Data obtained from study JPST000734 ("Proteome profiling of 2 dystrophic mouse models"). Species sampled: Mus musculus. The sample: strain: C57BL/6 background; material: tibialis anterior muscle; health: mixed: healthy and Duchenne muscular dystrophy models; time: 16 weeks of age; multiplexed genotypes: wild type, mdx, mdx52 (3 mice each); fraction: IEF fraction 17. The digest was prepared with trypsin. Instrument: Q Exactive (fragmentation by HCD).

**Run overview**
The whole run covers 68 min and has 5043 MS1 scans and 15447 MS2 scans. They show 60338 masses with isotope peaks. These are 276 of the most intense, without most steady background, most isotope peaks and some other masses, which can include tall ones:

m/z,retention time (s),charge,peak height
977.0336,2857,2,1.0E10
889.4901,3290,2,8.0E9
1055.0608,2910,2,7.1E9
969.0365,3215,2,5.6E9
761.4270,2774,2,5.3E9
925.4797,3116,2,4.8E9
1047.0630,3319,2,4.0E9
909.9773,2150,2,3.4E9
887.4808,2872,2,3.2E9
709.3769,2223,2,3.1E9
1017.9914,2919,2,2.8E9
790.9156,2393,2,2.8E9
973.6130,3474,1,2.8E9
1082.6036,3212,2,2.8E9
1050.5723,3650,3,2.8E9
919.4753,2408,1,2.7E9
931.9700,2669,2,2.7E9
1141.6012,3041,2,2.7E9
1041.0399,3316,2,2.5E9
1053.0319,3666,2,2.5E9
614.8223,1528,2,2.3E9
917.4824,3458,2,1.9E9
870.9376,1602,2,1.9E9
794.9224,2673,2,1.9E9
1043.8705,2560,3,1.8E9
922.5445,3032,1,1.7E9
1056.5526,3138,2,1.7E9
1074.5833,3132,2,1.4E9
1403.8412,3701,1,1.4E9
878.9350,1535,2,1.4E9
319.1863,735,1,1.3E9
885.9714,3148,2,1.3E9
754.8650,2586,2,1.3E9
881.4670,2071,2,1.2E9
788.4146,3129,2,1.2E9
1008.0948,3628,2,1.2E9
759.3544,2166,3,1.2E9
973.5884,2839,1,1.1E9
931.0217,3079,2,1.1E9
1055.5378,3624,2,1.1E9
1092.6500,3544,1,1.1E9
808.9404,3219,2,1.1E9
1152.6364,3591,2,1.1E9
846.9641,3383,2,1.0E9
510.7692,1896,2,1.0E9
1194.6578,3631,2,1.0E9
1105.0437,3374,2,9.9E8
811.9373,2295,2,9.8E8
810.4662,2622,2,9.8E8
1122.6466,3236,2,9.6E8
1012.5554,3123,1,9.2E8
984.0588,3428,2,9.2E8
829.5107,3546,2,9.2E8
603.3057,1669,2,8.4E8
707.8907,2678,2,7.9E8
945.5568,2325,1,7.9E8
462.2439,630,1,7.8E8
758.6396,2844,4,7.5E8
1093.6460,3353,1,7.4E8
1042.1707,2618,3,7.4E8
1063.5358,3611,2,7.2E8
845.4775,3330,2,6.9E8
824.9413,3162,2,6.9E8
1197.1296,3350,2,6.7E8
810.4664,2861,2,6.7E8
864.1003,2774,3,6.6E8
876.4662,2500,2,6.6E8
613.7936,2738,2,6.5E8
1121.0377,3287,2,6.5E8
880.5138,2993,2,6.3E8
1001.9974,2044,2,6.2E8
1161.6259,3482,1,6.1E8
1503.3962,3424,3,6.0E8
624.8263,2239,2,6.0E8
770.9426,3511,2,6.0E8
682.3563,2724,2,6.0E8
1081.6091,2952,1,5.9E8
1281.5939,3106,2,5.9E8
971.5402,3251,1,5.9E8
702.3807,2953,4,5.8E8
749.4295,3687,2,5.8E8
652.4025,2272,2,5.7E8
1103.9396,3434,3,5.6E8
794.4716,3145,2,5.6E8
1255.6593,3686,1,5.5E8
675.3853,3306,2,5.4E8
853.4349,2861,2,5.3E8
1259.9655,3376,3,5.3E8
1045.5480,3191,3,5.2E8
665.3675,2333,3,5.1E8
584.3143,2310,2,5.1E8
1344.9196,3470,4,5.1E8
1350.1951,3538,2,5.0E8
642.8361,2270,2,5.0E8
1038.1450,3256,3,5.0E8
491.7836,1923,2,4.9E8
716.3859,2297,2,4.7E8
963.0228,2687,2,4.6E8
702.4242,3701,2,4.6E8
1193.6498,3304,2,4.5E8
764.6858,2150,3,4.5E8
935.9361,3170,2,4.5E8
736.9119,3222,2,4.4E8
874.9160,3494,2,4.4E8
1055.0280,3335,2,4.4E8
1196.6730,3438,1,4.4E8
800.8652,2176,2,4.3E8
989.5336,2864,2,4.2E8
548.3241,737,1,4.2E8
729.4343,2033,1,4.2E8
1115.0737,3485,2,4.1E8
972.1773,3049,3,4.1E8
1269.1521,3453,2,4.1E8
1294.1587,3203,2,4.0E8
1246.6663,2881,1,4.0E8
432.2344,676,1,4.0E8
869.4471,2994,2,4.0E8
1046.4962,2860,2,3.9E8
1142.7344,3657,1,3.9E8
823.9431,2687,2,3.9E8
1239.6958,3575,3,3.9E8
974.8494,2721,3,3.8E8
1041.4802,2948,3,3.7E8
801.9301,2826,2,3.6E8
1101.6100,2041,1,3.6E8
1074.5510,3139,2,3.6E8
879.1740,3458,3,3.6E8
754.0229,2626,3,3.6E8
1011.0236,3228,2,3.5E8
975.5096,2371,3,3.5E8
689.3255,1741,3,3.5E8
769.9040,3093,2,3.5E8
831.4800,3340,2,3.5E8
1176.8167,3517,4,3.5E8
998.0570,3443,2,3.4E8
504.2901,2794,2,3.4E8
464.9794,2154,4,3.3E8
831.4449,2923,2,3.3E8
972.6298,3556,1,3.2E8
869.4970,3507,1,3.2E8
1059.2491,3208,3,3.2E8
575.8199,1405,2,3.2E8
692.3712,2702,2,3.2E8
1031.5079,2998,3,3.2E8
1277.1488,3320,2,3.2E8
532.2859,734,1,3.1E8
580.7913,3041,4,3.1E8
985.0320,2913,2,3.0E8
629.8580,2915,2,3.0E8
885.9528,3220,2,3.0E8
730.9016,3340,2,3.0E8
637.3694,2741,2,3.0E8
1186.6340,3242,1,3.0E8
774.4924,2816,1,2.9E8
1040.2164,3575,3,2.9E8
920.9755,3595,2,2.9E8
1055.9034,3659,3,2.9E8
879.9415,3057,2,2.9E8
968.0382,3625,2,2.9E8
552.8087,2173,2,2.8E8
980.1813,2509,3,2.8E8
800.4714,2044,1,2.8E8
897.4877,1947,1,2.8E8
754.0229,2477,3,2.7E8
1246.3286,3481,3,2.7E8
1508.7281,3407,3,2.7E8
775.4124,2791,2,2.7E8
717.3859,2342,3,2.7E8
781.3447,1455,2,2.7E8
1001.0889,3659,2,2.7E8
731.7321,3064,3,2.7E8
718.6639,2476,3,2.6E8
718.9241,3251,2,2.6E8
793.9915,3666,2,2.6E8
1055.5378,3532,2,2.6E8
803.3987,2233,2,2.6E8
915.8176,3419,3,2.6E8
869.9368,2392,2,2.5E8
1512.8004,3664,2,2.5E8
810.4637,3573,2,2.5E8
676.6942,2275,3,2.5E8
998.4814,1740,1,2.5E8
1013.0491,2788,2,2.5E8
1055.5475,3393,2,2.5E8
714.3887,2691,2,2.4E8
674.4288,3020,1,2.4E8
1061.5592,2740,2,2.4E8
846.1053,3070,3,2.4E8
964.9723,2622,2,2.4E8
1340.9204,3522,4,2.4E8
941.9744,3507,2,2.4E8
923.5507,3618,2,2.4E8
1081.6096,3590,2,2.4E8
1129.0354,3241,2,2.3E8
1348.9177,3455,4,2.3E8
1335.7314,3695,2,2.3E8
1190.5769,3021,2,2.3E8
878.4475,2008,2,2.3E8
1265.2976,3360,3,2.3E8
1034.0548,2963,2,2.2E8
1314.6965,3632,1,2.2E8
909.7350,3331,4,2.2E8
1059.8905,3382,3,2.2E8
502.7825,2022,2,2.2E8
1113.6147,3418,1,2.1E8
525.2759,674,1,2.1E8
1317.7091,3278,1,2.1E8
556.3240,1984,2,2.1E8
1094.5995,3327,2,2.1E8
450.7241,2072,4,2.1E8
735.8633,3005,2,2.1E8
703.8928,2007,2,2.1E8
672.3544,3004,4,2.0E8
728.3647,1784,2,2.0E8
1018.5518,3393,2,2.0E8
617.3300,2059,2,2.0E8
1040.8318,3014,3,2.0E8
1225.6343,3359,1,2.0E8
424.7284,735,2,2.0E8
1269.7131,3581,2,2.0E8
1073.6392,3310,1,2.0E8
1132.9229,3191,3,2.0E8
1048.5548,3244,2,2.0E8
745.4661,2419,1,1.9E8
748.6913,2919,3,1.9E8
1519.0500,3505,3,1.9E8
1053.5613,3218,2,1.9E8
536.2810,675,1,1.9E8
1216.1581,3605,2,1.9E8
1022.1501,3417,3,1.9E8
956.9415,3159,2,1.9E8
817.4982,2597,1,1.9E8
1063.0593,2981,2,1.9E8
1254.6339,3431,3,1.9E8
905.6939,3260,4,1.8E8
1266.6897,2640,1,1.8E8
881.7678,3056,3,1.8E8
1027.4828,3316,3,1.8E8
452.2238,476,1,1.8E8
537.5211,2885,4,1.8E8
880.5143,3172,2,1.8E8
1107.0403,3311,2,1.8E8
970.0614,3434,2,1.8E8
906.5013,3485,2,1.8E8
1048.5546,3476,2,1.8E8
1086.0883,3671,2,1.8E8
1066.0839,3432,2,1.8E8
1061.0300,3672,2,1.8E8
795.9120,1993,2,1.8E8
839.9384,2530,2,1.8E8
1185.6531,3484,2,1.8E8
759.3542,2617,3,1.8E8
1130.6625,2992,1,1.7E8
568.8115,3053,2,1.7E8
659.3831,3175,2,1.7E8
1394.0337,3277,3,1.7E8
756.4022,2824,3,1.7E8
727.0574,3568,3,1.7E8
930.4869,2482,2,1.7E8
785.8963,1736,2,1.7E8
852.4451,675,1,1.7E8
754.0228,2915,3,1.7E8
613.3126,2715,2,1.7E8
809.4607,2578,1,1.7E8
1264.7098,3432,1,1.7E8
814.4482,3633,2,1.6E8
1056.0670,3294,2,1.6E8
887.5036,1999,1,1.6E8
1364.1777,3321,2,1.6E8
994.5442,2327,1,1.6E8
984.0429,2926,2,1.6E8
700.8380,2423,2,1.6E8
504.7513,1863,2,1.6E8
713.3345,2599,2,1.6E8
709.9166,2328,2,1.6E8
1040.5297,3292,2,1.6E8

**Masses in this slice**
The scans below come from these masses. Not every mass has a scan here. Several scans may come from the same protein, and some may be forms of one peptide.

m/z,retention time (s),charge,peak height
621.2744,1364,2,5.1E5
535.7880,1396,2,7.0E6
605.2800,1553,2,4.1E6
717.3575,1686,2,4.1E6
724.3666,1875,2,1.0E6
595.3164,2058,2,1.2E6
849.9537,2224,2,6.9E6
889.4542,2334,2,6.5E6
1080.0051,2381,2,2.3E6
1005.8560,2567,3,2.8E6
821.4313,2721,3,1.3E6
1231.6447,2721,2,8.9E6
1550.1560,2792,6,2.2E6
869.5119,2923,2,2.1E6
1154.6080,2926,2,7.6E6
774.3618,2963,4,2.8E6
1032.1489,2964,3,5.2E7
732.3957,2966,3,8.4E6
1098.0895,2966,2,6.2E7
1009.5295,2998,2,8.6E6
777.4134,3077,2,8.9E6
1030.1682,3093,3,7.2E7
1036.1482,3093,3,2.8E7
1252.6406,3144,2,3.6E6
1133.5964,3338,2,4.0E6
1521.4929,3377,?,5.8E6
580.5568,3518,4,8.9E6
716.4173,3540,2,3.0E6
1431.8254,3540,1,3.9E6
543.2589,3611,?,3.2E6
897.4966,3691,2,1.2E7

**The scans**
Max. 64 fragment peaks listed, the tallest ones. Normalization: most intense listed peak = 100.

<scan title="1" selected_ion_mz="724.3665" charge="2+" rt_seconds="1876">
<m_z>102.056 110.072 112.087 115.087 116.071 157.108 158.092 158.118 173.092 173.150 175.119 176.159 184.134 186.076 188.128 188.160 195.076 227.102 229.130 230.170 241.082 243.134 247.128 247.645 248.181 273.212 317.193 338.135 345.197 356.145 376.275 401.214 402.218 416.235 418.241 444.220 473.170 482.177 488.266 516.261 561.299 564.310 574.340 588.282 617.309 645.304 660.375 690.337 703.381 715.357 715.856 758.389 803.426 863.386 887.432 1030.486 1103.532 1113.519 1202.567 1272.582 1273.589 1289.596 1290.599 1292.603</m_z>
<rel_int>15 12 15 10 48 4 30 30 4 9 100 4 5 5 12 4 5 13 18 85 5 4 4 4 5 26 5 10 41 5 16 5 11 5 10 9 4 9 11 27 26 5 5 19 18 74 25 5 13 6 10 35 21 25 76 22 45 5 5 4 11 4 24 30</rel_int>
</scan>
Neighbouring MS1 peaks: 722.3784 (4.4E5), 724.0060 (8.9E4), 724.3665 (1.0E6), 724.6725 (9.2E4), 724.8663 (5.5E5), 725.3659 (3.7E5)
Peaks accounted for: 175.119 -> y1 | 230.170 -> cleaved tag | 887.432 -> b6 | 645.304 -> b4 | 1103.532 -> y10 | 345.197 -> b1 | 758.389 -> b5 | 158.092 -> y1-NH3 | 516.261 -> b3 | 561.299 -> y5 | 1030.486 -> b7 | 803.426 -> y7 | 229.130 -> y2-NH3 | 617.309 -> a4 | 112.087 -> R-NH3 immonium | 102.056 -> E immonium | 402.218 -> b2 | 488.266 -> a3 | 418.241 -> y4 | 715.856 -> precursor-NH3 2+ | 715.357 -> precursor-H2O 2+ | 1202.567 -> b9 | 317.193 -> y3 | 401.214 -> y4-NH3 | 690.337 -> y6 | 1113.519 -> b8-H2O | 243.134 -> int EL | 157.108 -> y1-H2O | 173.092 -> int TA
Best hit: [TMT6plex]-DGNELEE[Methyl]TAAR, 0.90

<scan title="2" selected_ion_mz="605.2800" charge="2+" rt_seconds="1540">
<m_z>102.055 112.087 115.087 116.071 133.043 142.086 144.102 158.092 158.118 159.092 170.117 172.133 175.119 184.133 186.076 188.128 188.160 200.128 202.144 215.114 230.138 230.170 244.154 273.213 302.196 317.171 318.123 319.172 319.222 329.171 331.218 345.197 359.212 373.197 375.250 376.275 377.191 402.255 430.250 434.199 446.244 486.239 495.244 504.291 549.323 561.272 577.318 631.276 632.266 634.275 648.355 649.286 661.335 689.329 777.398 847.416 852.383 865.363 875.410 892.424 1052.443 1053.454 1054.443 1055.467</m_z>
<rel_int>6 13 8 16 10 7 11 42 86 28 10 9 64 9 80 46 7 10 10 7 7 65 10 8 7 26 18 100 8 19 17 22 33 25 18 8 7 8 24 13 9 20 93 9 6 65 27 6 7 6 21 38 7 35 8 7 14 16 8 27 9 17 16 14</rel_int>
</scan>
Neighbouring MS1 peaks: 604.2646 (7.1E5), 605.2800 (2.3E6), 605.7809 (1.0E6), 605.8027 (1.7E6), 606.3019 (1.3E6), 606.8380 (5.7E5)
Peaks accounted for: 230.170 -> cleaved tag | 561.272 -> b3 | 175.119 -> y1 | 158.092 -> y1-NH3 | 649.286 -> y4 | 689.329 -> b4 | 159.092 -> W immonium | 345.197 -> b1 | 318.123 -> y2-NH3 | 865.363 -> y6 | 112.087 -> R-NH3 immonium | 133.043 -> C(cam) immonium | 446.244 -> b2 | 875.410 -> b5 | 632.266 -> y4-NH3 | 847.416 -> a5 | 661.335 -> a4 | 631.276 -> y4-H2O
Best hit: [TMT6plex]-DTDQWC[Carbamidomethyl]R, 0.99
Another precursor seems to contribute: [TMT6plex]-EAFAEDSGR (2+, m/z 605.80): 319.172 -> y3 | 430.250 -> b2 | 434.199 -> y4 | 577.318 -> b3 | 634.275 -> y6 | 648.355 -> b4 | 777.398 -> b5 | 852.383 -> y8 | 892.424 -> b6

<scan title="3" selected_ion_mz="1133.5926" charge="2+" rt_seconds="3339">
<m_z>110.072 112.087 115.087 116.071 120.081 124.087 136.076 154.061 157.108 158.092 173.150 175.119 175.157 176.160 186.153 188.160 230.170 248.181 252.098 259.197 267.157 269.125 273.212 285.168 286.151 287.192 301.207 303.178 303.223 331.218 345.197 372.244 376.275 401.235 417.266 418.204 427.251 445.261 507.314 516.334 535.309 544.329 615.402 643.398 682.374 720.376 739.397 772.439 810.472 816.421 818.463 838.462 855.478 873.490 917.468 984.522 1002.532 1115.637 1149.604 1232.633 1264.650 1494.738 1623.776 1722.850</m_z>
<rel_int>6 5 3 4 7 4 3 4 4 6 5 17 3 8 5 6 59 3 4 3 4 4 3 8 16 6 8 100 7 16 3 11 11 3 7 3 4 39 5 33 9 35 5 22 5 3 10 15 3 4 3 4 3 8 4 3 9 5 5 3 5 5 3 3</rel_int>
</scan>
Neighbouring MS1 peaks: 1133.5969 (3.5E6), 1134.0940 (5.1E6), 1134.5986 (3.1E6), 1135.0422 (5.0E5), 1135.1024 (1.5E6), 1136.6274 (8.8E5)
Peaks accounted for: 303.178 -> y2 | 230.170 -> cleaved tag | 445.261 -> b2 | 544.329 -> b3 | 516.334 -> a3 | 643.398 -> b4 | 175.119 -> y1 | 331.218 -> b1 | 286.151 -> y2-NH3 | 772.439 -> b5 | 1002.532 -> b7 | 285.168 -> y2-H2O | 873.490 -> b6 | 303.223 -> a1 | 417.266 -> a2 | 120.081 -> F immonium | 158.092 -> y1-NH3 | 615.402 -> a4 | 1149.604 -> b8 | 1494.738 -> y13 | 112.087 -> R-NH3 immonium | 1264.650 -> y11 | 427.251 -> b2-H2O | 917.468 -> y8 | 157.108 -> y1-H2O | 816.421 -> y7 | 1623.776 -> y14 | 984.522 -> b7-H2O | 418.204 -> y3 | 1722.850 -> y15 | 855.478 -> b6-H2O | 1232.633 -> b9-H2O
Best hit: [TMT6plex]-TNVVETEFTVTGLVEDQR, 0.99

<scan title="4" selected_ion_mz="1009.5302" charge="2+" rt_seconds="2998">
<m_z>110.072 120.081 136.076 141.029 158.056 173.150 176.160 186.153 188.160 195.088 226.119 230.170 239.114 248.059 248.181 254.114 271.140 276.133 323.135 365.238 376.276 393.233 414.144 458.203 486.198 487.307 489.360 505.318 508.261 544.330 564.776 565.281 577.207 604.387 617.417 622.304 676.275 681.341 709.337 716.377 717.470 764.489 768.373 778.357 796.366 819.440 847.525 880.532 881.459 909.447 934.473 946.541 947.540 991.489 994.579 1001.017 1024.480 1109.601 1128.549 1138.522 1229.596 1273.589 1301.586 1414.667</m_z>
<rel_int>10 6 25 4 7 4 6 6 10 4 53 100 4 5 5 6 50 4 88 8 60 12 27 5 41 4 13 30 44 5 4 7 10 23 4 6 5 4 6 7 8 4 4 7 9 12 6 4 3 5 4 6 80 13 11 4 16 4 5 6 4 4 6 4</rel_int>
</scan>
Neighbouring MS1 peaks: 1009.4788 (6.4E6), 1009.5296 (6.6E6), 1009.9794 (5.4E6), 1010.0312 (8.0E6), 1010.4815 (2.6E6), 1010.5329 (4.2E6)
Peaks accounted for: 230.170 -> cleaved tag | 376.276 -> y1 | 508.261 -> b2 | 505.318 -> y2 | 136.076 -> Y immonium | 604.387 -> y3 | 1024.480 -> b8 | 393.233 -> b1 | 994.579 -> y6 | 796.366 -> b6 | 365.238 -> a1 | 717.470 -> y4 | 565.281 -> b3 | 778.357 -> b6-H2O | 1138.522 -> b9 | 709.337 -> b5 | 1301.586 -> b10 | 622.304 -> b4 | 909.447 -> b7 | 1273.589 -> a10 | 681.341 -> a5 | 880.532 -> y5 | 1109.601 -> y7 | 1001.017 -> precursor-NH3 2+ | 487.307 -> y2-H2O | 768.373 -> a6 | 1414.667 -> b11 | 881.459 -> a7
Best hit: [TMT6plex]-YDGGSSIN[Deamidated]NYIVEK[TMT6plex], 0.99

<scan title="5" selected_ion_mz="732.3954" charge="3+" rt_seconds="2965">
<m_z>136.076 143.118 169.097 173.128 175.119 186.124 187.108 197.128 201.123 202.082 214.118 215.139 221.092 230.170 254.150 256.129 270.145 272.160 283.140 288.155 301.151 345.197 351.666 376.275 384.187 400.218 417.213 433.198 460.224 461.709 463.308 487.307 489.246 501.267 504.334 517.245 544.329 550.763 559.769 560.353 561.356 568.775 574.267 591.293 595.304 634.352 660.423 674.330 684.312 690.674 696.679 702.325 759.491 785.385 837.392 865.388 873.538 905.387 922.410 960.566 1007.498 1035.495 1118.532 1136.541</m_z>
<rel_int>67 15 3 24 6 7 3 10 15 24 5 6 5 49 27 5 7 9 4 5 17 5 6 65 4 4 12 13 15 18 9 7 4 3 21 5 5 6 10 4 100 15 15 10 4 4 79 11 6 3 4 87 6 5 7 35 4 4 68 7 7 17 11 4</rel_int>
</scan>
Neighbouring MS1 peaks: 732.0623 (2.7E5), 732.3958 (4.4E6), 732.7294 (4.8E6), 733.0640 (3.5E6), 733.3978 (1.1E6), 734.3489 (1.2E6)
Peaks accounted for: 561.356 -> y3 | 702.325 -> b5 | 660.423 -> y4 | 922.410 -> b7 | 136.076 -> Y immonium | 376.275 -> y1 | 230.170 -> cleaved tag | 865.388 -> b6 | 254.150 -> int GIT-H2O | 173.128 -> int TV-CO | 202.082 -> int SN | 504.334 -> y2 | 301.151 -> int VSN | 1035.495 -> b8 | 201.123 -> int TV | 460.224 -> b2 | 574.267 -> b4 | 674.330 -> a5 | 1118.532 -> b9-H2O | 197.128 -> int IT-H2O | 272.160 -> int GIT | 487.307 -> y2-NH3 | 186.124 -> int NV-CO | 270.145 -> int TVS-H2O | 837.392 -> a6 | 960.566 -> y7 | 1007.498 -> a8 | 215.139 -> int IT | 684.312 -> b5-H2O | 759.491 -> y5 | 517.245 -> b3 | 214.118 -> int NV | 345.197 -> b1 | 288.155 -> int TVS | 544.329 -> y3-NH3 | 221.092 -> int YG | 905.387 -> b7-NH3 | 873.538 -> y6 | 1136.541 -> b9 | 400.218 -> int VSNV | 283.140 -> int VSN-H2O | 489.246 -> a3 | 169.097 -> int VS-H2O | 187.108 -> int VS
Best hit: [TMT6plex]-DDGGQYGITVSNVVGQK[TMT6plex], 0.99

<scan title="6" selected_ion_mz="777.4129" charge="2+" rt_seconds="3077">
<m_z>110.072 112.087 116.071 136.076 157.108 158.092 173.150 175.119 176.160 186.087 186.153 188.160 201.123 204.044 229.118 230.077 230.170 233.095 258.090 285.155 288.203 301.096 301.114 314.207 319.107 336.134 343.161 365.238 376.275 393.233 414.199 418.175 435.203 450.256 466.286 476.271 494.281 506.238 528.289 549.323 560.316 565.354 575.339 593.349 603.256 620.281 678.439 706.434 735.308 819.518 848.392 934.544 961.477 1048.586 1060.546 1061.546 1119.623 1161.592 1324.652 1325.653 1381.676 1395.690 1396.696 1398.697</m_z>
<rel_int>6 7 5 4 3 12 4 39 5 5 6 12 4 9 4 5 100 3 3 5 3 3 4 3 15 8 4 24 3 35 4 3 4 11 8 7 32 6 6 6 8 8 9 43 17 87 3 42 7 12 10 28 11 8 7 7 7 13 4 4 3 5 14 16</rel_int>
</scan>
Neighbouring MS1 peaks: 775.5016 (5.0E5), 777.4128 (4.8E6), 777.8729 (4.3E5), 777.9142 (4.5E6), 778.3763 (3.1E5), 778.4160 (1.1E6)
Peaks accounted for: no ion series assigned
Best hit: none found

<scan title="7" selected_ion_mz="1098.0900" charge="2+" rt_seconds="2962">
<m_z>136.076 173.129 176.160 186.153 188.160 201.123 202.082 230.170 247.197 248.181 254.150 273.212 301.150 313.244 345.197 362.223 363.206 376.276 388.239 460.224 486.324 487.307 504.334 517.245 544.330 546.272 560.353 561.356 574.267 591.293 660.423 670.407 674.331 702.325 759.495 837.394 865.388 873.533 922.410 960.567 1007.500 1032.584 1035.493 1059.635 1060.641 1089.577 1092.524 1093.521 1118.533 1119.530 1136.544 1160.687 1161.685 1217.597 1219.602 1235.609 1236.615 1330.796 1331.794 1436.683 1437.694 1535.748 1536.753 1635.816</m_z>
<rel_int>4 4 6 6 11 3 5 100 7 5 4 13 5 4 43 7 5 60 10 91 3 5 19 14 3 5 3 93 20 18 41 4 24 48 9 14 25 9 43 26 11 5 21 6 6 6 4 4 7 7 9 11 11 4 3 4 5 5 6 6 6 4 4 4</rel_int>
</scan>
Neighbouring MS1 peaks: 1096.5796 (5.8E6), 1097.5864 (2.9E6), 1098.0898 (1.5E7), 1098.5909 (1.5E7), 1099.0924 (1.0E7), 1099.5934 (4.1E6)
Same neutral mass as scan 5, at another charge and at about the same time. Shared peaks include scan 5's b9, y1, y2, y3, y4, y5, y6 and y7.
Peaks accounted for: 230.170 -> cleaved tag | 561.356 -> y3 | 460.224 -> b2 | 376.276 -> y1 | 702.325 -> b5 | 922.410 -> b7 | 345.197 -> b1 | 660.423 -> y4 | 960.567 -> y7 | 865.388 -> b6 | 674.331 -> a5 | 1035.493 -> b8 | 574.267 -> b4 | 504.334 -> y2 | 517.245 -> b3 | 837.394 -> a6 | 1007.500 -> a8 | 1161.685 -> y9 13C | 1160.687 -> y9 | 759.495 -> y5 | 1136.544 -> b9 | 873.533 -> y6 | 1119.530 -> b9-H2O 13C | 1118.533 -> b9-H2O | 1437.694 -> b12 13C | 1436.683 -> b12 | 1060.641 -> y8 13C | 1331.794 -> y11 13C | 1089.577 -> precursor-NH3 2+ | 1059.635 -> y8 | 487.307 -> y2-NH3 | 1330.796 -> y11 | 1236.615 -> b10 13C | 301.150 -> int VSN | 546.272 -> a4 | 202.082 -> int SN | 1536.753 -> b13 13C | 173.129 -> int TV-CO | 1235.609 -> b10 | 1217.597 -> b10-H2O | 1535.748 -> b13 | 136.076 -> Y immonium | 486.324 -> y2-H2O | 544.330 -> y3-NH3 | 201.123 -> int TV
Best hit: [TMT6plex]-DDGGQYGITVSNVVGQK[TMT6plex], 0.99

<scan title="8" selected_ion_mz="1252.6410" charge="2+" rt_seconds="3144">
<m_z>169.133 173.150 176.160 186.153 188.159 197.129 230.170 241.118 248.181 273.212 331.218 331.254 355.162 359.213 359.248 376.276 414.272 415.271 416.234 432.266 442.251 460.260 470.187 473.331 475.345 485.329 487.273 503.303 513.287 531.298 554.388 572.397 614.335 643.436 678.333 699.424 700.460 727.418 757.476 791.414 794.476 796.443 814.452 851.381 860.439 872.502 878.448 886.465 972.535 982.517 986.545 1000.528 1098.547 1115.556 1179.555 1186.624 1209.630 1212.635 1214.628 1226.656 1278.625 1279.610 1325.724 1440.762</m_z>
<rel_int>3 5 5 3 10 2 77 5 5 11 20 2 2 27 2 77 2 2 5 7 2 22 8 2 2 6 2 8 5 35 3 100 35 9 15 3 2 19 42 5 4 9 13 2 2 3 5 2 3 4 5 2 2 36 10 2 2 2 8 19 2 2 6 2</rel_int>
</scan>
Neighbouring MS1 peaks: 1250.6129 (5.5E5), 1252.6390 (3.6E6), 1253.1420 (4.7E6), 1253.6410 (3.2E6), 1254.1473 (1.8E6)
Peaks accounted for: 572.397 -> y3 | 376.276 -> y1 | 230.170 -> cleaved tag | 757.476 -> y6 | 1115.556 -> b8-CH4SO | 531.298 -> b3 | 614.335 -> b4-CH4SO | 359.213 -> b1 | 460.260 -> b2 | 331.218 -> a1 | 727.418 -> b5-CH4SO | 1226.656 -> y10 | 678.333 -> b4 | 814.452 -> b6-CH4SO | 1179.555 -> b8 | 643.436 -> y4 | 1214.628 -> b9-CH4SO | 503.303 -> a3 | 470.187 -> int PE[Methyl]ND | 432.266 -> a2 | 1325.724 -> y11 | 513.287 -> b3-H2O | 241.118 -> int PE[Methyl] | 878.448 -> b6 | 986.545 -> y8 | 791.414 -> b5 | 169.133 -> int VP-CO | 554.388 -> y3-H2O | 872.502 -> y7 | 475.345 -> y2 | 1000.528 -> b7-CH4SO | 1278.625 -> b9 | 700.460 -> y5 | 355.162 -> int PE[Methyl]N | 1209.630 -> y10-NH3 | 442.251 -> b2-H2O | 860.439 -> b6-H2O | 359.248 -> y1-NH3 | 1440.762 -> y12 | 197.129 -> int VP
Best hit: [TMT6plex]-ETAM[Oxidation]LSWDVPE[Methyl]NDGGAPVK[TMT6plex], 0.85

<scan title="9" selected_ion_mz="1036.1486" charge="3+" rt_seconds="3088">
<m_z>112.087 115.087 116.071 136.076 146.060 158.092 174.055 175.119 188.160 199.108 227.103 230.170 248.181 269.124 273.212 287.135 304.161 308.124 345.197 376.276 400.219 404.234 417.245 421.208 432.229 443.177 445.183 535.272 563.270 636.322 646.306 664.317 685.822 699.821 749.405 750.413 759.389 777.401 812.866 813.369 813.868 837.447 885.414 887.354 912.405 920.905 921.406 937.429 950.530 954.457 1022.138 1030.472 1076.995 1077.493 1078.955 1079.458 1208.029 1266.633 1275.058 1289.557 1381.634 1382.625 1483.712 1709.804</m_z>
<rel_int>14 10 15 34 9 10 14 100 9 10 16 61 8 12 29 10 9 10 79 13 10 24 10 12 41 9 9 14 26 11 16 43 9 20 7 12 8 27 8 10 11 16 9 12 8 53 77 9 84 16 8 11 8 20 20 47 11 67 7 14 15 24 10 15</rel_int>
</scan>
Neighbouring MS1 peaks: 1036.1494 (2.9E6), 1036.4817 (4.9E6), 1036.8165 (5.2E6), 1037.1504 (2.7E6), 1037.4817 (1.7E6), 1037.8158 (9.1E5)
Peaks accounted for: 175.119 -> y1 | 950.530 -> y8 | 345.197 -> b1 | 921.406 -> b13 2+ 13C | 1266.633 -> y12 | 230.170 -> cleaved tag | 920.905 -> b13 2+ | 1079.458 -> b17 2+ 13C | 664.317 -> b4 | 432.229 -> b2 | 136.076 -> Y immonium | 777.401 -> b5 | 563.270 -> b3 | 404.234 -> a2 | 1078.955 -> b17 2+ | 699.821 -> b9 2+ | 837.447 -> y7 | 227.103 -> int PE | 646.306 -> b4-H2O | 535.272 -> a3 | 112.087 -> R-NH3 immonium | 421.208 -> int ISGY | 750.413 -> y6 | 813.868 -> b11 2+ 13C2 | 636.322 -> a4 | 1030.472 -> precursor-NH3 3+ | 199.108 -> int PE-CO | 417.245 -> y3 | 308.124 -> int SGY | 813.369 -> b11 2+ 13C | 287.135 -> y2-NH3 | 158.092 -> y1-NH3 | 400.219 -> y3-NH3 | 304.161 -> y2 | 443.177 -> int PETD | 937.429 -> b6 | 759.389 -> b5-H2O | 812.866 -> b11 2+ | 1076.995 -> y19-NH3 2+ | 749.405 -> a5
Best hit: [TMT6plex]-DSMTLC[Carbamidomethyl]W[Dioxidation]SRPETDGGSDISGYIIER, 0.85

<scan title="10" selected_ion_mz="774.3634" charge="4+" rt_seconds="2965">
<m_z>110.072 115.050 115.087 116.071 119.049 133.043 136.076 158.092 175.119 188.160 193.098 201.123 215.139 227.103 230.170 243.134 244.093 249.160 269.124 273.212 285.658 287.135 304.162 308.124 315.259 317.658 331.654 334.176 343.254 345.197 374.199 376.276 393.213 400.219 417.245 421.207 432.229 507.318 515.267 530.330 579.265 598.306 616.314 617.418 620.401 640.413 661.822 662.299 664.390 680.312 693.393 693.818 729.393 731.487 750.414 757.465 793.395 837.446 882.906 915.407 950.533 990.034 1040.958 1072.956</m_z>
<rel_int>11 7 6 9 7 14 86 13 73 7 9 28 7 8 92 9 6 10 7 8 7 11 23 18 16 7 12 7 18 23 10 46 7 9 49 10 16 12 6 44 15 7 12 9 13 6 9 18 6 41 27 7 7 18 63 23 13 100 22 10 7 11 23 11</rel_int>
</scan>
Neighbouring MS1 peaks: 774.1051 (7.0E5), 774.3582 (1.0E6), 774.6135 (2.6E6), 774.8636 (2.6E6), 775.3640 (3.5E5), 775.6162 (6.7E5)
Against scan 9, this peptide measures about 12.00 Da lighter. Shared peaks include that scan's b1, b2, y1, y2, y3, y6, y7 and y8. Moved by the same mass, divided by the ion's charge: that scan's b9 2+ to 693.818, b17 2+ to 1072.956.
Peaks accounted for: 837.446 -> y7 | 230.170 -> cleaved tag | 136.076 -> Y immonium | 175.119 -> y1 | 750.414 -> y6 | 417.245 -> y3 | 530.330 -> y4 | 680.312 -> b4 | 201.123 -> int IS | 693.393 -> y5 | 304.162 -> y2 | 345.197 -> b1 | 308.124 -> int SGY | 662.299 -> b4-H2O | 432.229 -> b2 | 579.265 -> b3 | 133.043 -> C(cam) immonium | 793.395 -> b5 | 158.092 -> y1-NH3 | 616.314 -> b4-CH4SO | 1072.956 -> b17 2+ | 287.135 -> y2-NH3 | 421.207 -> int ISGY | 243.134 -> int IE | 400.219 -> y3-NH3 | 227.103 -> int PE | 334.176 -> int GYI | 693.818 -> b9 2+ | 950.533 -> y8 | 215.139 -> int TL | 115.050 -> int GG | 729.393 -> b5-CH4SO | 515.267 -> b3-CH4SO
Best hit: [TMT6plex]-DSM[Oxidation]TLC[Carbamidomethyl]W[Trp->Kynurenin]SRPETDGGSDISGYIIER, 0.85

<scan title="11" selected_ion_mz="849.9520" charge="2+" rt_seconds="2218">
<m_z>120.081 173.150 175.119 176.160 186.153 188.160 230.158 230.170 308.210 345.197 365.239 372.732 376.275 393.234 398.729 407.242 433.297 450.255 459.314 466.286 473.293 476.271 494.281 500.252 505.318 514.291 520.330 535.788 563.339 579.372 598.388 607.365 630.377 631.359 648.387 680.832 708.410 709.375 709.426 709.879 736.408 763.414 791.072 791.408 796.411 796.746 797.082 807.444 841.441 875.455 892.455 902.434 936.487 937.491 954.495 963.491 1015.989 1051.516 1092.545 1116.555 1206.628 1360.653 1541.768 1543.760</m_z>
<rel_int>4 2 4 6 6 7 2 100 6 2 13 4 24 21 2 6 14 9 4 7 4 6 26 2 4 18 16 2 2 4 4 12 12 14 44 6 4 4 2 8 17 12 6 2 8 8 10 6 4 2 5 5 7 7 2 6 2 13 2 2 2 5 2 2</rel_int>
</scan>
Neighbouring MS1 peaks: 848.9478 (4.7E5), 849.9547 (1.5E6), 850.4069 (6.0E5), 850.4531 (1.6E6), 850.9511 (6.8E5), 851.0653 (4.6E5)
Peaks accounted for: 230.170 -> cleaved tag | 648.387 -> y4 | 494.281 -> b2 | 376.275 -> y1 | 393.234 -> b1 | 736.408 -> b4 | 520.330 -> y3 | 631.359 -> y4-NH3 | 433.297 -> y2 | 1051.516 -> b7 | 365.239 -> a1 | 763.414 -> y5 | 607.365 -> b3 | 630.377 -> y4-H2O | 937.491 -> b6 13C | 936.487 -> b6 | 466.286 -> a2 | 963.491 -> y7 | 476.271 -> b2-H2O | 807.444 -> b5 | 892.455 -> y6 | 579.372 -> a3 | 841.441 -> precursor-NH3 2+ | 708.410 -> a4 | 1092.545 -> y8
Best hit: [TMT6plex]-YTIEAEN[Deamidated]QSGK[TMT6plex], 0.99

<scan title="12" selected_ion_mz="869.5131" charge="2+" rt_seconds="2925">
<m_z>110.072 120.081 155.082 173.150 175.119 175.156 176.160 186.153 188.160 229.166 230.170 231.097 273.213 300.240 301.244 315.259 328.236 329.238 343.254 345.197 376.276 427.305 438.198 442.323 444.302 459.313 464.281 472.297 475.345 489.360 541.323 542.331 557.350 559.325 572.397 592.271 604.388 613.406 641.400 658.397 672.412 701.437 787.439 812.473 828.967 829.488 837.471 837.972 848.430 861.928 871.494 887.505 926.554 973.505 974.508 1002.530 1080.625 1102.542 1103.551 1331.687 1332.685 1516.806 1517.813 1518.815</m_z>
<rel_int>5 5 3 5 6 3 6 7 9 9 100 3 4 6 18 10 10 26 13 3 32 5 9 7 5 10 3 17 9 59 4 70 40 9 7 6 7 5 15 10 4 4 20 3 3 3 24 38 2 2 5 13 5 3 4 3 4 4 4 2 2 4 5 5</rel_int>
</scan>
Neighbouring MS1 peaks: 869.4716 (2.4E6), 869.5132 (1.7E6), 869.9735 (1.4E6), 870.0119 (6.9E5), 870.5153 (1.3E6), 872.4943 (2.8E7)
Peaks accounted for: 230.170 -> cleaved tag | 489.360 -> y2 | 557.350 -> b3 | 376.276 -> y1 | 329.238 -> b1 | 301.244 -> a1 | 658.397 -> b4 | 438.198 -> int PPQN[Deamidated] | 604.388 -> y3 | 442.323 -> b2 | 592.271 -> int PGPPQN[Deamidated] | 926.554 -> y6 | 1080.625 -> y8 | 812.473 -> b6
Best hit: [TMT6plex]-VLDTPGPPQN[Deamidated]LK[TMT6plex], 0.99

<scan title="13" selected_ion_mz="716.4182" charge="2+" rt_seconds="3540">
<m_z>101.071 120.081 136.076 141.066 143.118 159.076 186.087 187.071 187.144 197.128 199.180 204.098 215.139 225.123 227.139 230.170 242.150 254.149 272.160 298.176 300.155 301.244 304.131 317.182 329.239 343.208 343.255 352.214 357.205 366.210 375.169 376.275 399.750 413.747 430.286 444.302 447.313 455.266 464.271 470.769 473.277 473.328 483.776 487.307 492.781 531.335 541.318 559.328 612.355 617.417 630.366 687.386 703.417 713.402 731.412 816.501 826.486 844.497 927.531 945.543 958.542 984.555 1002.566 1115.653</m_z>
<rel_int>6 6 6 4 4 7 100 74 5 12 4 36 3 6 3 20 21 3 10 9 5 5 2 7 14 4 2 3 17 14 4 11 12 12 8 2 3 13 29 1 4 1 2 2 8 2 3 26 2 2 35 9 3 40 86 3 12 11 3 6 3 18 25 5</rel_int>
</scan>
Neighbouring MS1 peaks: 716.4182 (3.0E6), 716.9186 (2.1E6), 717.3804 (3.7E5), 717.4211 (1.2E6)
Peaks accounted for: 186.087 -> y2-H2O | 731.412 -> b5 | 187.071 -> y2-NH3 | 713.402 -> b5-H2O | 204.098 -> y2 | 630.366 -> b4 | 559.328 -> b3 | 1002.566 -> b8 | 242.150 -> int IQ | 230.170 -> cleaved tag | 984.555 -> b8-H2O | 329.239 -> b1 | 197.128 -> int TI-H2O | 826.486 -> b6-H2O | 844.497 -> b6 | 272.160 -> int ITG | 430.286 -> b2 | 159.076 -> int TG | 317.182 -> y3 | 101.071 -> Q immonium | 945.543 -> b7 | 187.144 -> int TI-CO | 300.155 -> y3-NH3 | 1115.653 -> b9 | 301.244 -> a1 | 141.066 -> int TG-H2O | 703.417 -> a5 | 215.139 -> int TI | 254.149 -> int ITG-H2O | 927.531 -> b7-H2O | 541.318 -> b3-H2O | 816.501 -> a6 | 612.355 -> b4-H2O | 531.335 -> a3
Best hit: [TMT6plex]-VTEATITGLIQG, 0.99

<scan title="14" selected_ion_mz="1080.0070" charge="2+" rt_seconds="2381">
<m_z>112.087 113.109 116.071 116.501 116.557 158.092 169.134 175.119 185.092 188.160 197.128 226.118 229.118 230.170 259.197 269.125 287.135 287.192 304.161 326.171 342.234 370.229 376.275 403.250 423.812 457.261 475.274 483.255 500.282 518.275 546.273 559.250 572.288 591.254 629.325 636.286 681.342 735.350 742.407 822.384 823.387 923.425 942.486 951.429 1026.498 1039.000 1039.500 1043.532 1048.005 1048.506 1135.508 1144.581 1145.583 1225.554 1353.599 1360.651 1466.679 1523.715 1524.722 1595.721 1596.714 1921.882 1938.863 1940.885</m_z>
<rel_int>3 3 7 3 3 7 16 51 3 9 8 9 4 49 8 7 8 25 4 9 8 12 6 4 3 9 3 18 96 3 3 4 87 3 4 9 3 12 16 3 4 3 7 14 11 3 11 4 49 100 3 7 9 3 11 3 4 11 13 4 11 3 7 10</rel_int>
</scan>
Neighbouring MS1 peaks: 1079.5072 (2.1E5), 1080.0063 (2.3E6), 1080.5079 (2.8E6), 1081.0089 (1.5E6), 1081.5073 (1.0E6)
Peaks accounted for: 1048.506 -> precursor-CH4SO 2+ 13C | 500.282 -> y4 | 572.288 -> b4-CH4SO | 175.119 -> y1 | 1048.005 -> precursor-CH4SO 2+ | 230.170 -> cleaved tag | 287.192 -> b1 | 483.255 -> y4-NH3 | 742.407 -> y6 | 951.429 -> b7-CH4SO | 1524.722 -> y13 13C | 370.229 -> b2-CH4SO | 735.350 -> b5-CH4SO | 1026.498 -> y9-NH3 | 1523.715 -> y13 | 1353.599 -> b11-CH4SO | 457.261 -> b3-CH4SO | 1145.583 -> y10 13C | 636.286 -> b4 | 326.171 -> int EPV | 259.197 -> a1 | 287.135 -> y2-NH3 | 942.486 -> y8 | 158.092 -> y1-NH3 | 1144.581 -> y10 | 1466.679 -> b12-CH4SO | 1043.532 -> y9 | 629.325 -> y5 | 1595.721 -> b13-CH4SO | 304.161 -> y2 | 1360.651 -> y12 | 112.087 -> R-NH3 immonium | 822.384 -> b6-CH4SO
Best hit: [TMT6plex]-GM[Oxidation]SDYSETTAEIEPVER, 0.99

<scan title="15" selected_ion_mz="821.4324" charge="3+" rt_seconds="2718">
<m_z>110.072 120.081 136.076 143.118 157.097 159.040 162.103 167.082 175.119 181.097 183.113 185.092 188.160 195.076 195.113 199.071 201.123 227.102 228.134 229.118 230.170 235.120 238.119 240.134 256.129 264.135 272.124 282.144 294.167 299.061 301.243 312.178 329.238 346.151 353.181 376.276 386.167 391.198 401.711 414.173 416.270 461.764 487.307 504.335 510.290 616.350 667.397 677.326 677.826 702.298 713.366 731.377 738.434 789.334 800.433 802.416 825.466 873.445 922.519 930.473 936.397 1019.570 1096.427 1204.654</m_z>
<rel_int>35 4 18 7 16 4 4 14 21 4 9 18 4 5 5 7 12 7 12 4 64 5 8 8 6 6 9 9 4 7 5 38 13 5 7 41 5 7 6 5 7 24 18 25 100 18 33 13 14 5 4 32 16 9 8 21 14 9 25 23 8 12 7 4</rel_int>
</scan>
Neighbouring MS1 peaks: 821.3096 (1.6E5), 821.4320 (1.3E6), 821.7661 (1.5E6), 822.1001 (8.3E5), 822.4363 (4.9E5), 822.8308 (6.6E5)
Peaks accounted for: 510.290 -> y7 2+ | 230.170 -> cleaved tag | 376.276 -> y1 | 667.397 -> y3 | 731.377 -> b5 | 504.335 -> y2 | 922.519 -> y6 | 461.764 -> y6 2+ | 930.473 -> b8 | 802.416 -> b6 | 616.350 -> b4 | 185.092 -> int PS | 136.076 -> Y immonium | 487.307 -> b3 | 738.434 -> y4 | 157.097 -> int PS-CO | 167.082 -> int PS-H2O | 825.466 -> y5 | 329.238 -> b1 | 201.123 -> int LS | 1019.570 -> y7 | 282.144 -> int PSP | 183.113 -> int LS-H2O | 873.445 -> b7 | 238.119 -> int PSA-H2O | 353.181 -> int PPSA | 416.270 -> b2 | 227.102 -> int EP | 256.129 -> int PSA | 264.135 -> int PSP-H2O | 195.113 -> int PP | 301.243 -> a1 | 713.366 -> b5-H2O
Best hit: [TMT6plex]-VSAEN[Deamidated]AAGLSEPSPPSAYQK[TMT6plex], 0.99

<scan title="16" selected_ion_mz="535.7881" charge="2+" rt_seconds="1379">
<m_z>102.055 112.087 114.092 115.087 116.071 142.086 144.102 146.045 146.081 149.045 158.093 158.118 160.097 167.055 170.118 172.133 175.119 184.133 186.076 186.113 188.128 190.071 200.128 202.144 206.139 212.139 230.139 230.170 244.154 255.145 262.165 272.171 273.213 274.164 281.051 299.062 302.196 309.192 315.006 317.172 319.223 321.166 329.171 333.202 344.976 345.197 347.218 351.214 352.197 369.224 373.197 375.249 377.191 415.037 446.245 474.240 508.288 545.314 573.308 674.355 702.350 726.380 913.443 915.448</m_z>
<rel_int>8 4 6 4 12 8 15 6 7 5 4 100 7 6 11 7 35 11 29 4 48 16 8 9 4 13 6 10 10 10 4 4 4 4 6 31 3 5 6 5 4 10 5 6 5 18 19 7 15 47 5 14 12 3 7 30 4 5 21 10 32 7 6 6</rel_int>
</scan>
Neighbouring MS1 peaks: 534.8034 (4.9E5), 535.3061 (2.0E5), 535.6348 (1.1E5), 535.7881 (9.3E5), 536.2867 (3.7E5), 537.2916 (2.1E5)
Peaks accounted for: 369.224 -> y3 | 175.119 -> y1 | 702.350 -> b4 | 474.240 -> b2 | 573.308 -> b3 | 345.197 -> b1 | 352.197 -> y3-NH3 | 674.355 -> a4 | 255.145 -> y2-NH3 | 230.170 -> cleaved tag | 102.055 -> E immonium | 446.245 -> a2 | 351.214 -> y3-H2O | 726.380 -> y6 | 545.314 -> a3 | 272.171 -> y2 | 112.087 -> R-NH3 immonium | 158.093 -> y1-NH3
Best hit: [TMT6plex]-DEVEPPR, 0.99

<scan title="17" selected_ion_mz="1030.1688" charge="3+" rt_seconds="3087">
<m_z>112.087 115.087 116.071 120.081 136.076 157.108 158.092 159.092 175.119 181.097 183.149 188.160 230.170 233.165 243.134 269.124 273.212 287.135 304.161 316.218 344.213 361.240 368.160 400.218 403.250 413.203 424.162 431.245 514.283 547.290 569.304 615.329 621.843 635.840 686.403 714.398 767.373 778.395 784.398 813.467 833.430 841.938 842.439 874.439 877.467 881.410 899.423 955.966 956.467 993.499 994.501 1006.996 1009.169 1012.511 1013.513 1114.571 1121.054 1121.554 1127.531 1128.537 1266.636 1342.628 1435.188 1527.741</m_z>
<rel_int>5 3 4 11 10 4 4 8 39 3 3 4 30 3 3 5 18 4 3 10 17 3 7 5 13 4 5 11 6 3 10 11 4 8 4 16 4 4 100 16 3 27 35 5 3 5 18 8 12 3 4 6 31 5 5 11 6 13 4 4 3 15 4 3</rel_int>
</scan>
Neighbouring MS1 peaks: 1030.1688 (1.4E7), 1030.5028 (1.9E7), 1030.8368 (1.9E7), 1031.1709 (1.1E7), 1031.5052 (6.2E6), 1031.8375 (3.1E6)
Peaks accounted for: 784.398 -> y6 | 175.119 -> y1 | 230.170 -> cleaved tag | 899.423 -> y7 | 344.213 -> b1 | 714.398 -> b5-CH4SO | 813.467 -> b6-CH4SO | 1342.628 -> y12 | 403.250 -> a2 | 956.467 -> y17 2+ 13C | 615.329 -> b4-CH4SO | 431.245 -> b2 | 1114.571 -> b8-CH4SO | 120.081 -> F immonium | 316.218 -> a1 | 136.076 -> Y immonium | 955.966 -> y17 2+ | 159.092 -> W immonium | 368.160 -> int GYF | 514.283 -> b3-CH4SO | 1013.513 -> y8 13C | 112.087 -> R-NH3 immonium | 400.218 -> y3-NH3 | 881.410 -> y7-H2O | 1012.511 -> y8 | 287.135 -> y2-NH3 | 158.092 -> y1-NH3 | 767.373 -> y6-NH3 | 157.108 -> y1-H2O | 778.395 -> b5 | 994.501 -> y8-H2O | 413.203 -> int PTVD | 547.290 -> y4-NH3 | 304.161 -> y2 | 877.467 -> b6 | 243.134 -> int EI
Best hit: [TMT6plex]-NSM[Oxidation]TVVWDRPTVDGGSEIN[Deamidated]GYFLER, 0.90

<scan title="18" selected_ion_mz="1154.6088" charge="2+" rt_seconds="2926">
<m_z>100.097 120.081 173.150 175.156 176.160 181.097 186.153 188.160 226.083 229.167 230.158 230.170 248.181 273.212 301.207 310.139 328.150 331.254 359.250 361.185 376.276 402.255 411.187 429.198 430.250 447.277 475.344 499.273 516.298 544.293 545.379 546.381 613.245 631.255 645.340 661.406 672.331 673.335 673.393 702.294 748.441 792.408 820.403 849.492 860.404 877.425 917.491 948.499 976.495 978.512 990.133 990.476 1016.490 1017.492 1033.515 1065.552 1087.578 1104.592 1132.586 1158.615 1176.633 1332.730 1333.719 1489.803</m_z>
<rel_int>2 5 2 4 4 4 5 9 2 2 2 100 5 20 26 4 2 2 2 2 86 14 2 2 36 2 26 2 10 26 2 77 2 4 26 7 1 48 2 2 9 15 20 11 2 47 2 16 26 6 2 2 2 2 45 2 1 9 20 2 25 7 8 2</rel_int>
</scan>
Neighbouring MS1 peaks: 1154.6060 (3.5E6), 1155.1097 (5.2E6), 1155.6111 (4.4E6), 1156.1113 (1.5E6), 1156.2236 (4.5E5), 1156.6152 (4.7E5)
Peaks accounted for: 230.170 -> cleaved tag | 376.276 -> y1 | 546.381 -> y3 | 673.335 -> b4 | 877.425 -> b6 | 1033.515 -> b8 | 430.250 -> b2 | 976.495 -> b7 | 475.344 -> y2 | 544.293 -> b3 | 301.207 -> b1 | 645.340 -> a4 | 1176.633 -> y9 | 1132.586 -> b9 | 820.403 -> b5 | 273.212 -> a1 | 948.499 -> a7 | 792.408 -> a5 | 402.255 -> a2 | 849.492 -> y6 | 516.298 -> a3 | 1104.592 -> a9 | 748.441 -> y5 | 661.406 -> y4 | 1332.730 -> y11 | 120.081 -> F immonium | 631.255 -> int PTETSD | 310.139 -> int PTE-H2O | 429.198 -> int PTET | 359.250 -> y1-NH3 | 328.150 -> int PTE | 1017.492 -> b8-NH3 13C | 860.404 -> b6-NH3 | 361.185 -> int FGVG | 1016.490 -> b8-NH3 | 1158.615 -> y9-H2O
Best hit: [TMT6plex]-AENEFGVGVPTETSDAVK[TMT6plex], 0.99

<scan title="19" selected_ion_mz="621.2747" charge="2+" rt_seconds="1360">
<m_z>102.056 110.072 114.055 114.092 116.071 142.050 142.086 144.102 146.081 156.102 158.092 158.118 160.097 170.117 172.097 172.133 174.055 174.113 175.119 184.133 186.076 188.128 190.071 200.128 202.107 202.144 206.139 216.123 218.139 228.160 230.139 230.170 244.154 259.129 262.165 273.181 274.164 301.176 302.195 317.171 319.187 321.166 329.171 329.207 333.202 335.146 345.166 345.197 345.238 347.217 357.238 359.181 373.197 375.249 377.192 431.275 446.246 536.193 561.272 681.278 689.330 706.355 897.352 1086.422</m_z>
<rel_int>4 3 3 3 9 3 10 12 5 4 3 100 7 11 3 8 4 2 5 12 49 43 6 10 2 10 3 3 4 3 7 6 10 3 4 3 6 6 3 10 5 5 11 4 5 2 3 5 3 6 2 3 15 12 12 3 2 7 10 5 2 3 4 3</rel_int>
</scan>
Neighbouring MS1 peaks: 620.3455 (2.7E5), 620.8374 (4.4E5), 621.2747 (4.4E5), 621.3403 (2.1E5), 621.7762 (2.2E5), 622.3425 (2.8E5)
Peaks accounted for: 561.272 -> b3 | 536.193 -> y3-NH3 | 230.170 -> cleaved tag | 175.119 -> y1 | 345.197 -> b1 | 681.278 -> y4 | 897.352 -> y6 | 158.092 -> y1-NH3 | 335.146 -> y2 | 446.246 -> b2 | 689.330 -> b4
Best hit: [TMT6plex]-DTDQW[Dioxidation]C[Carbamidomethyl]R, 0.40

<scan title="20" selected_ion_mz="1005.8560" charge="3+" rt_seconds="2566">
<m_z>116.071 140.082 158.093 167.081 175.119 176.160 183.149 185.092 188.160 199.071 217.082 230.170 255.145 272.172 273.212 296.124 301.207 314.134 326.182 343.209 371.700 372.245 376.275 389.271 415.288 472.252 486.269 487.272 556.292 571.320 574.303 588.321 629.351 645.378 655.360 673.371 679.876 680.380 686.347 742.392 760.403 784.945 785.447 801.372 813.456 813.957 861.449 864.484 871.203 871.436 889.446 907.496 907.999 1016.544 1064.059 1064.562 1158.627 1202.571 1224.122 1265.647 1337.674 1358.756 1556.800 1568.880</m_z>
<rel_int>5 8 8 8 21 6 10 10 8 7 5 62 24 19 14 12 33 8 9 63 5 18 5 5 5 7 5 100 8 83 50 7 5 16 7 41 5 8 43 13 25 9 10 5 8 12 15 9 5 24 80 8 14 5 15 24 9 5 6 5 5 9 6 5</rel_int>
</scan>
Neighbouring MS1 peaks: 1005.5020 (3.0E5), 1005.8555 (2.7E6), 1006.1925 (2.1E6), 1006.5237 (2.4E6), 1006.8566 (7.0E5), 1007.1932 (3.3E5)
Peaks accounted for: 487.272 -> b3 | 571.320 -> y5 | 889.446 -> b7 | 343.209 -> y3 | 230.170 -> cleaved tag | 574.303 -> b4 | 686.347 -> y6 | 673.371 -> b5 | 301.207 -> b1 | 760.403 -> b6 | 255.145 -> y2-NH3 | 1064.562 -> y18 2+ 13C | 871.436 -> b7-H2O | 175.119 -> y1 | 272.172 -> y2 | 372.245 -> b2 | 645.378 -> a5 | 1064.059 -> y18 2+ | 861.449 -> a7 | 907.999 -> y15 2+ 13C | 273.212 -> a1 | 742.392 -> b6-H2O | 813.957 -> y13 2+ 13C | 296.124 -> int SEP-H2O | 185.092 -> int PS | 785.447 -> y12 2+ 13C | 326.182 -> y3-NH3 | 1358.756 -> y10 | 784.945 -> y12 2+ | 1158.627 -> y8 | 167.081 -> int PS-H2O | 680.380 -> y10 2+ 13C | 813.456 -> y13 2+ | 158.093 -> y1-NH3 | 314.134 -> int SEP | 907.496 -> y15 2+ | 556.292 -> b4-H2O | 588.321 -> int K[TMT6plex]DD | 655.360 -> b5-H2O | 472.252 -> y4 | 199.071 -> int SE-H2O | 679.876 -> y10 2+ | 801.372 -> y7 | 1202.571 -> b10 | 1568.880 -> y12 | 217.082 -> int SE | 629.351 -> y9 2+
Best hit: [TMT6plex]-AADSVSEPSESTGPITVK[TMT6plex]DDVEAPR, 0.99

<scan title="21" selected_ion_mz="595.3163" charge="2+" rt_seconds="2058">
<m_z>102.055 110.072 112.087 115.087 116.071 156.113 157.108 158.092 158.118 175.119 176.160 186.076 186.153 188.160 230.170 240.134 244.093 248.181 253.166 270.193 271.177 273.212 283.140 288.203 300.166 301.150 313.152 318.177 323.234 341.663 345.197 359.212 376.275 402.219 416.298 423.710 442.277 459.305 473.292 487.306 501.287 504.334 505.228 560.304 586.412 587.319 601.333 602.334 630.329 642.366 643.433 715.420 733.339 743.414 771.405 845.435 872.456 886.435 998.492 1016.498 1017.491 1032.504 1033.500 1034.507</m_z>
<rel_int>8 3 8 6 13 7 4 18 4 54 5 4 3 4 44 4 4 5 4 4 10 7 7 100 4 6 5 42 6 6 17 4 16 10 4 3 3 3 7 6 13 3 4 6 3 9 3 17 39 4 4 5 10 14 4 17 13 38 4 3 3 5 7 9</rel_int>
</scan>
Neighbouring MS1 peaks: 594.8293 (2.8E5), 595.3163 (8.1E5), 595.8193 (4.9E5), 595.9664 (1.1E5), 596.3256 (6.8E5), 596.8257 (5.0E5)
Peaks accounted for: 175.119 -> y1 | 230.170 -> cleaved tag | 318.177 -> y2 | 630.329 -> b4 | 158.092 -> y1-NH3 | 845.435 -> y7 | 602.334 -> a4 | 345.197 -> b1 | 743.414 -> b5 | 872.456 -> b6 | 501.287 -> b3 | 402.219 -> b2 | 112.087 -> R-NH3 immonium | 102.055 -> E immonium | 473.292 -> a3 | 560.304 -> y4 | 301.150 -> y2-NH3 | 715.420 -> a5 | 157.108 -> y1-H2O | 300.166 -> y2-H2O
Best hit: [TMT6plex]-DGVEIEE[Methyl]R, 0.90

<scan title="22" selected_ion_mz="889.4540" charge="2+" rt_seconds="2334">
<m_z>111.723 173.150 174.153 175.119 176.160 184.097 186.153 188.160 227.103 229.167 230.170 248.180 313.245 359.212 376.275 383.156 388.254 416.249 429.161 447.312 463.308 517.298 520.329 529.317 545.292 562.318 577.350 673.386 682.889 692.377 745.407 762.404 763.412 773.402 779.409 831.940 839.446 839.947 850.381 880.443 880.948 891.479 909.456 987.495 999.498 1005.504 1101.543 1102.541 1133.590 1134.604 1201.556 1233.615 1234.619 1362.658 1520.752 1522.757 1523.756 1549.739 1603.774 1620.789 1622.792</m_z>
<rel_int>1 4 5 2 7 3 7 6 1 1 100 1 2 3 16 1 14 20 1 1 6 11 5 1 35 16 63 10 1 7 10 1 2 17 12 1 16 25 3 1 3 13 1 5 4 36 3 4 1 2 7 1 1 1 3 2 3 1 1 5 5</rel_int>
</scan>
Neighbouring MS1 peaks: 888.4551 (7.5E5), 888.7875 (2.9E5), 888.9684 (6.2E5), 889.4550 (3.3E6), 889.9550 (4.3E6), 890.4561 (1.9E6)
Peaks accounted for: 230.170 -> cleaved tag | 577.350 -> y4 | 1005.504 -> y8 | 545.292 -> b2 | 416.249 -> b1 | 773.402 -> b3 | 376.275 -> y1 | 388.254 -> a1 | 779.409 -> y6 | 517.298 -> a2 | 745.407 -> a3 | 692.377 -> y5 | 1201.556 -> b7 | 463.308 -> y2 | 987.495 -> y8-H2O | 520.329 -> y3 | 999.498 -> b5 | 880.948 -> precursor-NH3 2+ | 880.443 -> precursor-H2O 2+ | 1234.619 -> y9 13C | 1233.615 -> y9 | 429.161 -> int PESD | 227.103 -> int PE | 1362.658 -> y10
Best hit: [TMT6plex]-WEK[Succinyl]PESDGGSK[TMT6plex], 0.90

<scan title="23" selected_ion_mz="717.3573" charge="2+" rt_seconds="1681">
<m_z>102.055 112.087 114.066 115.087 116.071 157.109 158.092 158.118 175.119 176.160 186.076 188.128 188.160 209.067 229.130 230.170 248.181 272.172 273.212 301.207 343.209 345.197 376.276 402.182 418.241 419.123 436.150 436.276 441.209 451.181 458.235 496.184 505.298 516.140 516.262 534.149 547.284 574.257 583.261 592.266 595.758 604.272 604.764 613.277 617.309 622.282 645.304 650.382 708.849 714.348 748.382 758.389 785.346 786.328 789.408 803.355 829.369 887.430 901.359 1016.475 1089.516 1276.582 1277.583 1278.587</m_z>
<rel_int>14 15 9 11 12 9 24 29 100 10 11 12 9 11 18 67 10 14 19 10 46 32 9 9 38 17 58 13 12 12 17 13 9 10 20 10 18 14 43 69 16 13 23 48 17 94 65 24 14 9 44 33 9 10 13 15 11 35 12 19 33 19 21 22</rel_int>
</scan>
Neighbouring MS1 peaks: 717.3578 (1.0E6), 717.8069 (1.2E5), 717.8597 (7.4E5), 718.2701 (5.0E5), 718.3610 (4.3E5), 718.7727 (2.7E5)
Relative to scan 1, the neutral mass is about 14.02 Da lighter. Shared peaks include scan 1's b1, b3, b4, b5, b6, y1 and y4. Moved by the same mass: that scan's b7 to 1016.475, y5 to 547.284, y7 to 789.408, y10 to 1089.516.
Peaks accounted for: 175.119 -> y1 | 230.170 -> cleaved tag | 645.304 -> b4 | 418.241 -> y4 | 887.430 -> b6 | 758.389 -> b5 | 1089.516 -> y10 | 345.197 -> b1 | 158.092 -> y1-NH3 | 516.262 -> b3 | 1016.475 -> b7 | 547.284 -> y5 | 229.130 -> y2-NH3 | 617.309 -> a4 | 112.087 -> R-NH3 immonium | 708.849 -> precursor-NH3 2+ | 102.055 -> E immonium | 789.408 -> y7 | 157.109 -> y1-H2O
Best hit: [TMT6plex]-DGNELEETAAR, 0.99

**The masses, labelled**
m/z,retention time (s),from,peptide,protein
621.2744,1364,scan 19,[TMT6plex]-DTDQW[Dioxidation]C[Carbamidomethyl]R (only a guess),"Ttn, if the peptide is right"
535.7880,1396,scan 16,[TMT6plex]-DEVEPPR,Ttn
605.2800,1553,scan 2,[TMT6plex]-DTDQWC[Carbamidomethyl]R,Ttn
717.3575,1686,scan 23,[TMT6plex]-DGNELEETAAR,Ttn
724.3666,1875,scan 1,[TMT6plex]-DGNELEE[Methyl]TAAR,Ttn
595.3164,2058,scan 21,[TMT6plex]-DGVEIEE[Methyl]R,Ttn
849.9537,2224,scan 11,[TMT6plex]-YTIEAEN[Deamidated]QSGK[TMT6plex],Ttn
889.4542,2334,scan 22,[TMT6plex]-WEK[Succinyl]PESDGGSK[TMT6plex],Ttn
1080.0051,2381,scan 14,[TMT6plex]-GM[Oxidation]SDYSETTAEIEPVER,Ttn
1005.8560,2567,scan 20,[TMT6plex]-AADSVSEPSESTGPITVK[TMT6plex]DDVEAPR,Ttn
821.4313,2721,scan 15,[TMT6plex]-VSAEN[Deamidated]AAGLSEPSPPSAYQK[TMT6plex],Ttn
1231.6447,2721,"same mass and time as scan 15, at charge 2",[TMT6plex]-VSAEN[Deamidated]AAGLSEPSPPSAYQK[TMT6plex],Ttn
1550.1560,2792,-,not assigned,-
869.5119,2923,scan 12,[TMT6plex]-VLDTPGPPQN[Deamidated]LK[TMT6plex],Ttn
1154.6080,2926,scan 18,[TMT6plex]-AENEFGVGVPTETSDAVK[TMT6plex],Ttn
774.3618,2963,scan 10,[TMT6plex]-DSM[Oxidation]TLC[Carbamidomethyl]W[Trp->Kynurenin]SRPETDGGSDISGYIIER,Ttn
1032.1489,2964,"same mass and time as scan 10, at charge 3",[TMT6plex]-DSM[Oxidation]TLC[Carbamidomethyl]W[Trp->Kynurenin]SRPETDGGSDISGYIIER,Ttn
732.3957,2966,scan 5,[TMT6plex]-DDGGQYGITVSNVVGQK[TMT6plex],Ttn
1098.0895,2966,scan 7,[TMT6plex]-DDGGQYGITVSNVVGQK[TMT6plex],Ttn
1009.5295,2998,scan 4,[TMT6plex]-YDGGSSIN[Deamidated]NYIVEK[TMT6plex],Ttn
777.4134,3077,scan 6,not assigned,-
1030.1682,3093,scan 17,[TMT6plex]-NSM[Oxidation]TVVWDRPTVDGGSEIN[Deamidated]GYFLER,Ttn
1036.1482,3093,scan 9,[TMT6plex]-DSMTLC[Carbamidomethyl]W[Dioxidation]SRPETDGGSDISGYIIER,Ttn
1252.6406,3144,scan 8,[TMT6plex]-ETAM[Oxidation]LSWDVPE[Methyl]NDGGAPVK[TMT6plex],Ttn
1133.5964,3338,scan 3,[TMT6plex]-TNVVETEFTVTGLVEDQR,Ttn
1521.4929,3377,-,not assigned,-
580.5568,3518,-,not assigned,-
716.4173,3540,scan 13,[TMT6plex]-VTEATITGLIQG,Ttn
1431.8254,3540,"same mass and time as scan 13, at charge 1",[TMT6plex]-VTEATITGLIQG,Ttn
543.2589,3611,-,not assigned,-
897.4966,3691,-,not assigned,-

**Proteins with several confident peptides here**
- Scans 1, 2, 3, 4, 5, 7, 8, 9, 10, 11, 12, 13, 14, 15, 16, 17, 18, 20, 21, 22 and 23: 18 peptides of Titin (Ttn, A2ASS6). These scans cover residues 23737-23748, 23892-23903, 24056-24069, 24325-24331, 24600-24619, 25084-25100, 25980-25997, 26444-26461, 26533-26543, 27105-27115, 27553-27577, 27615-27622, 27786-27810, 28081-28099, 28869-28893, 31173-31179, 31213-31229 and 31304-31314 of its 35213 residues. Scan 19 may belong here too.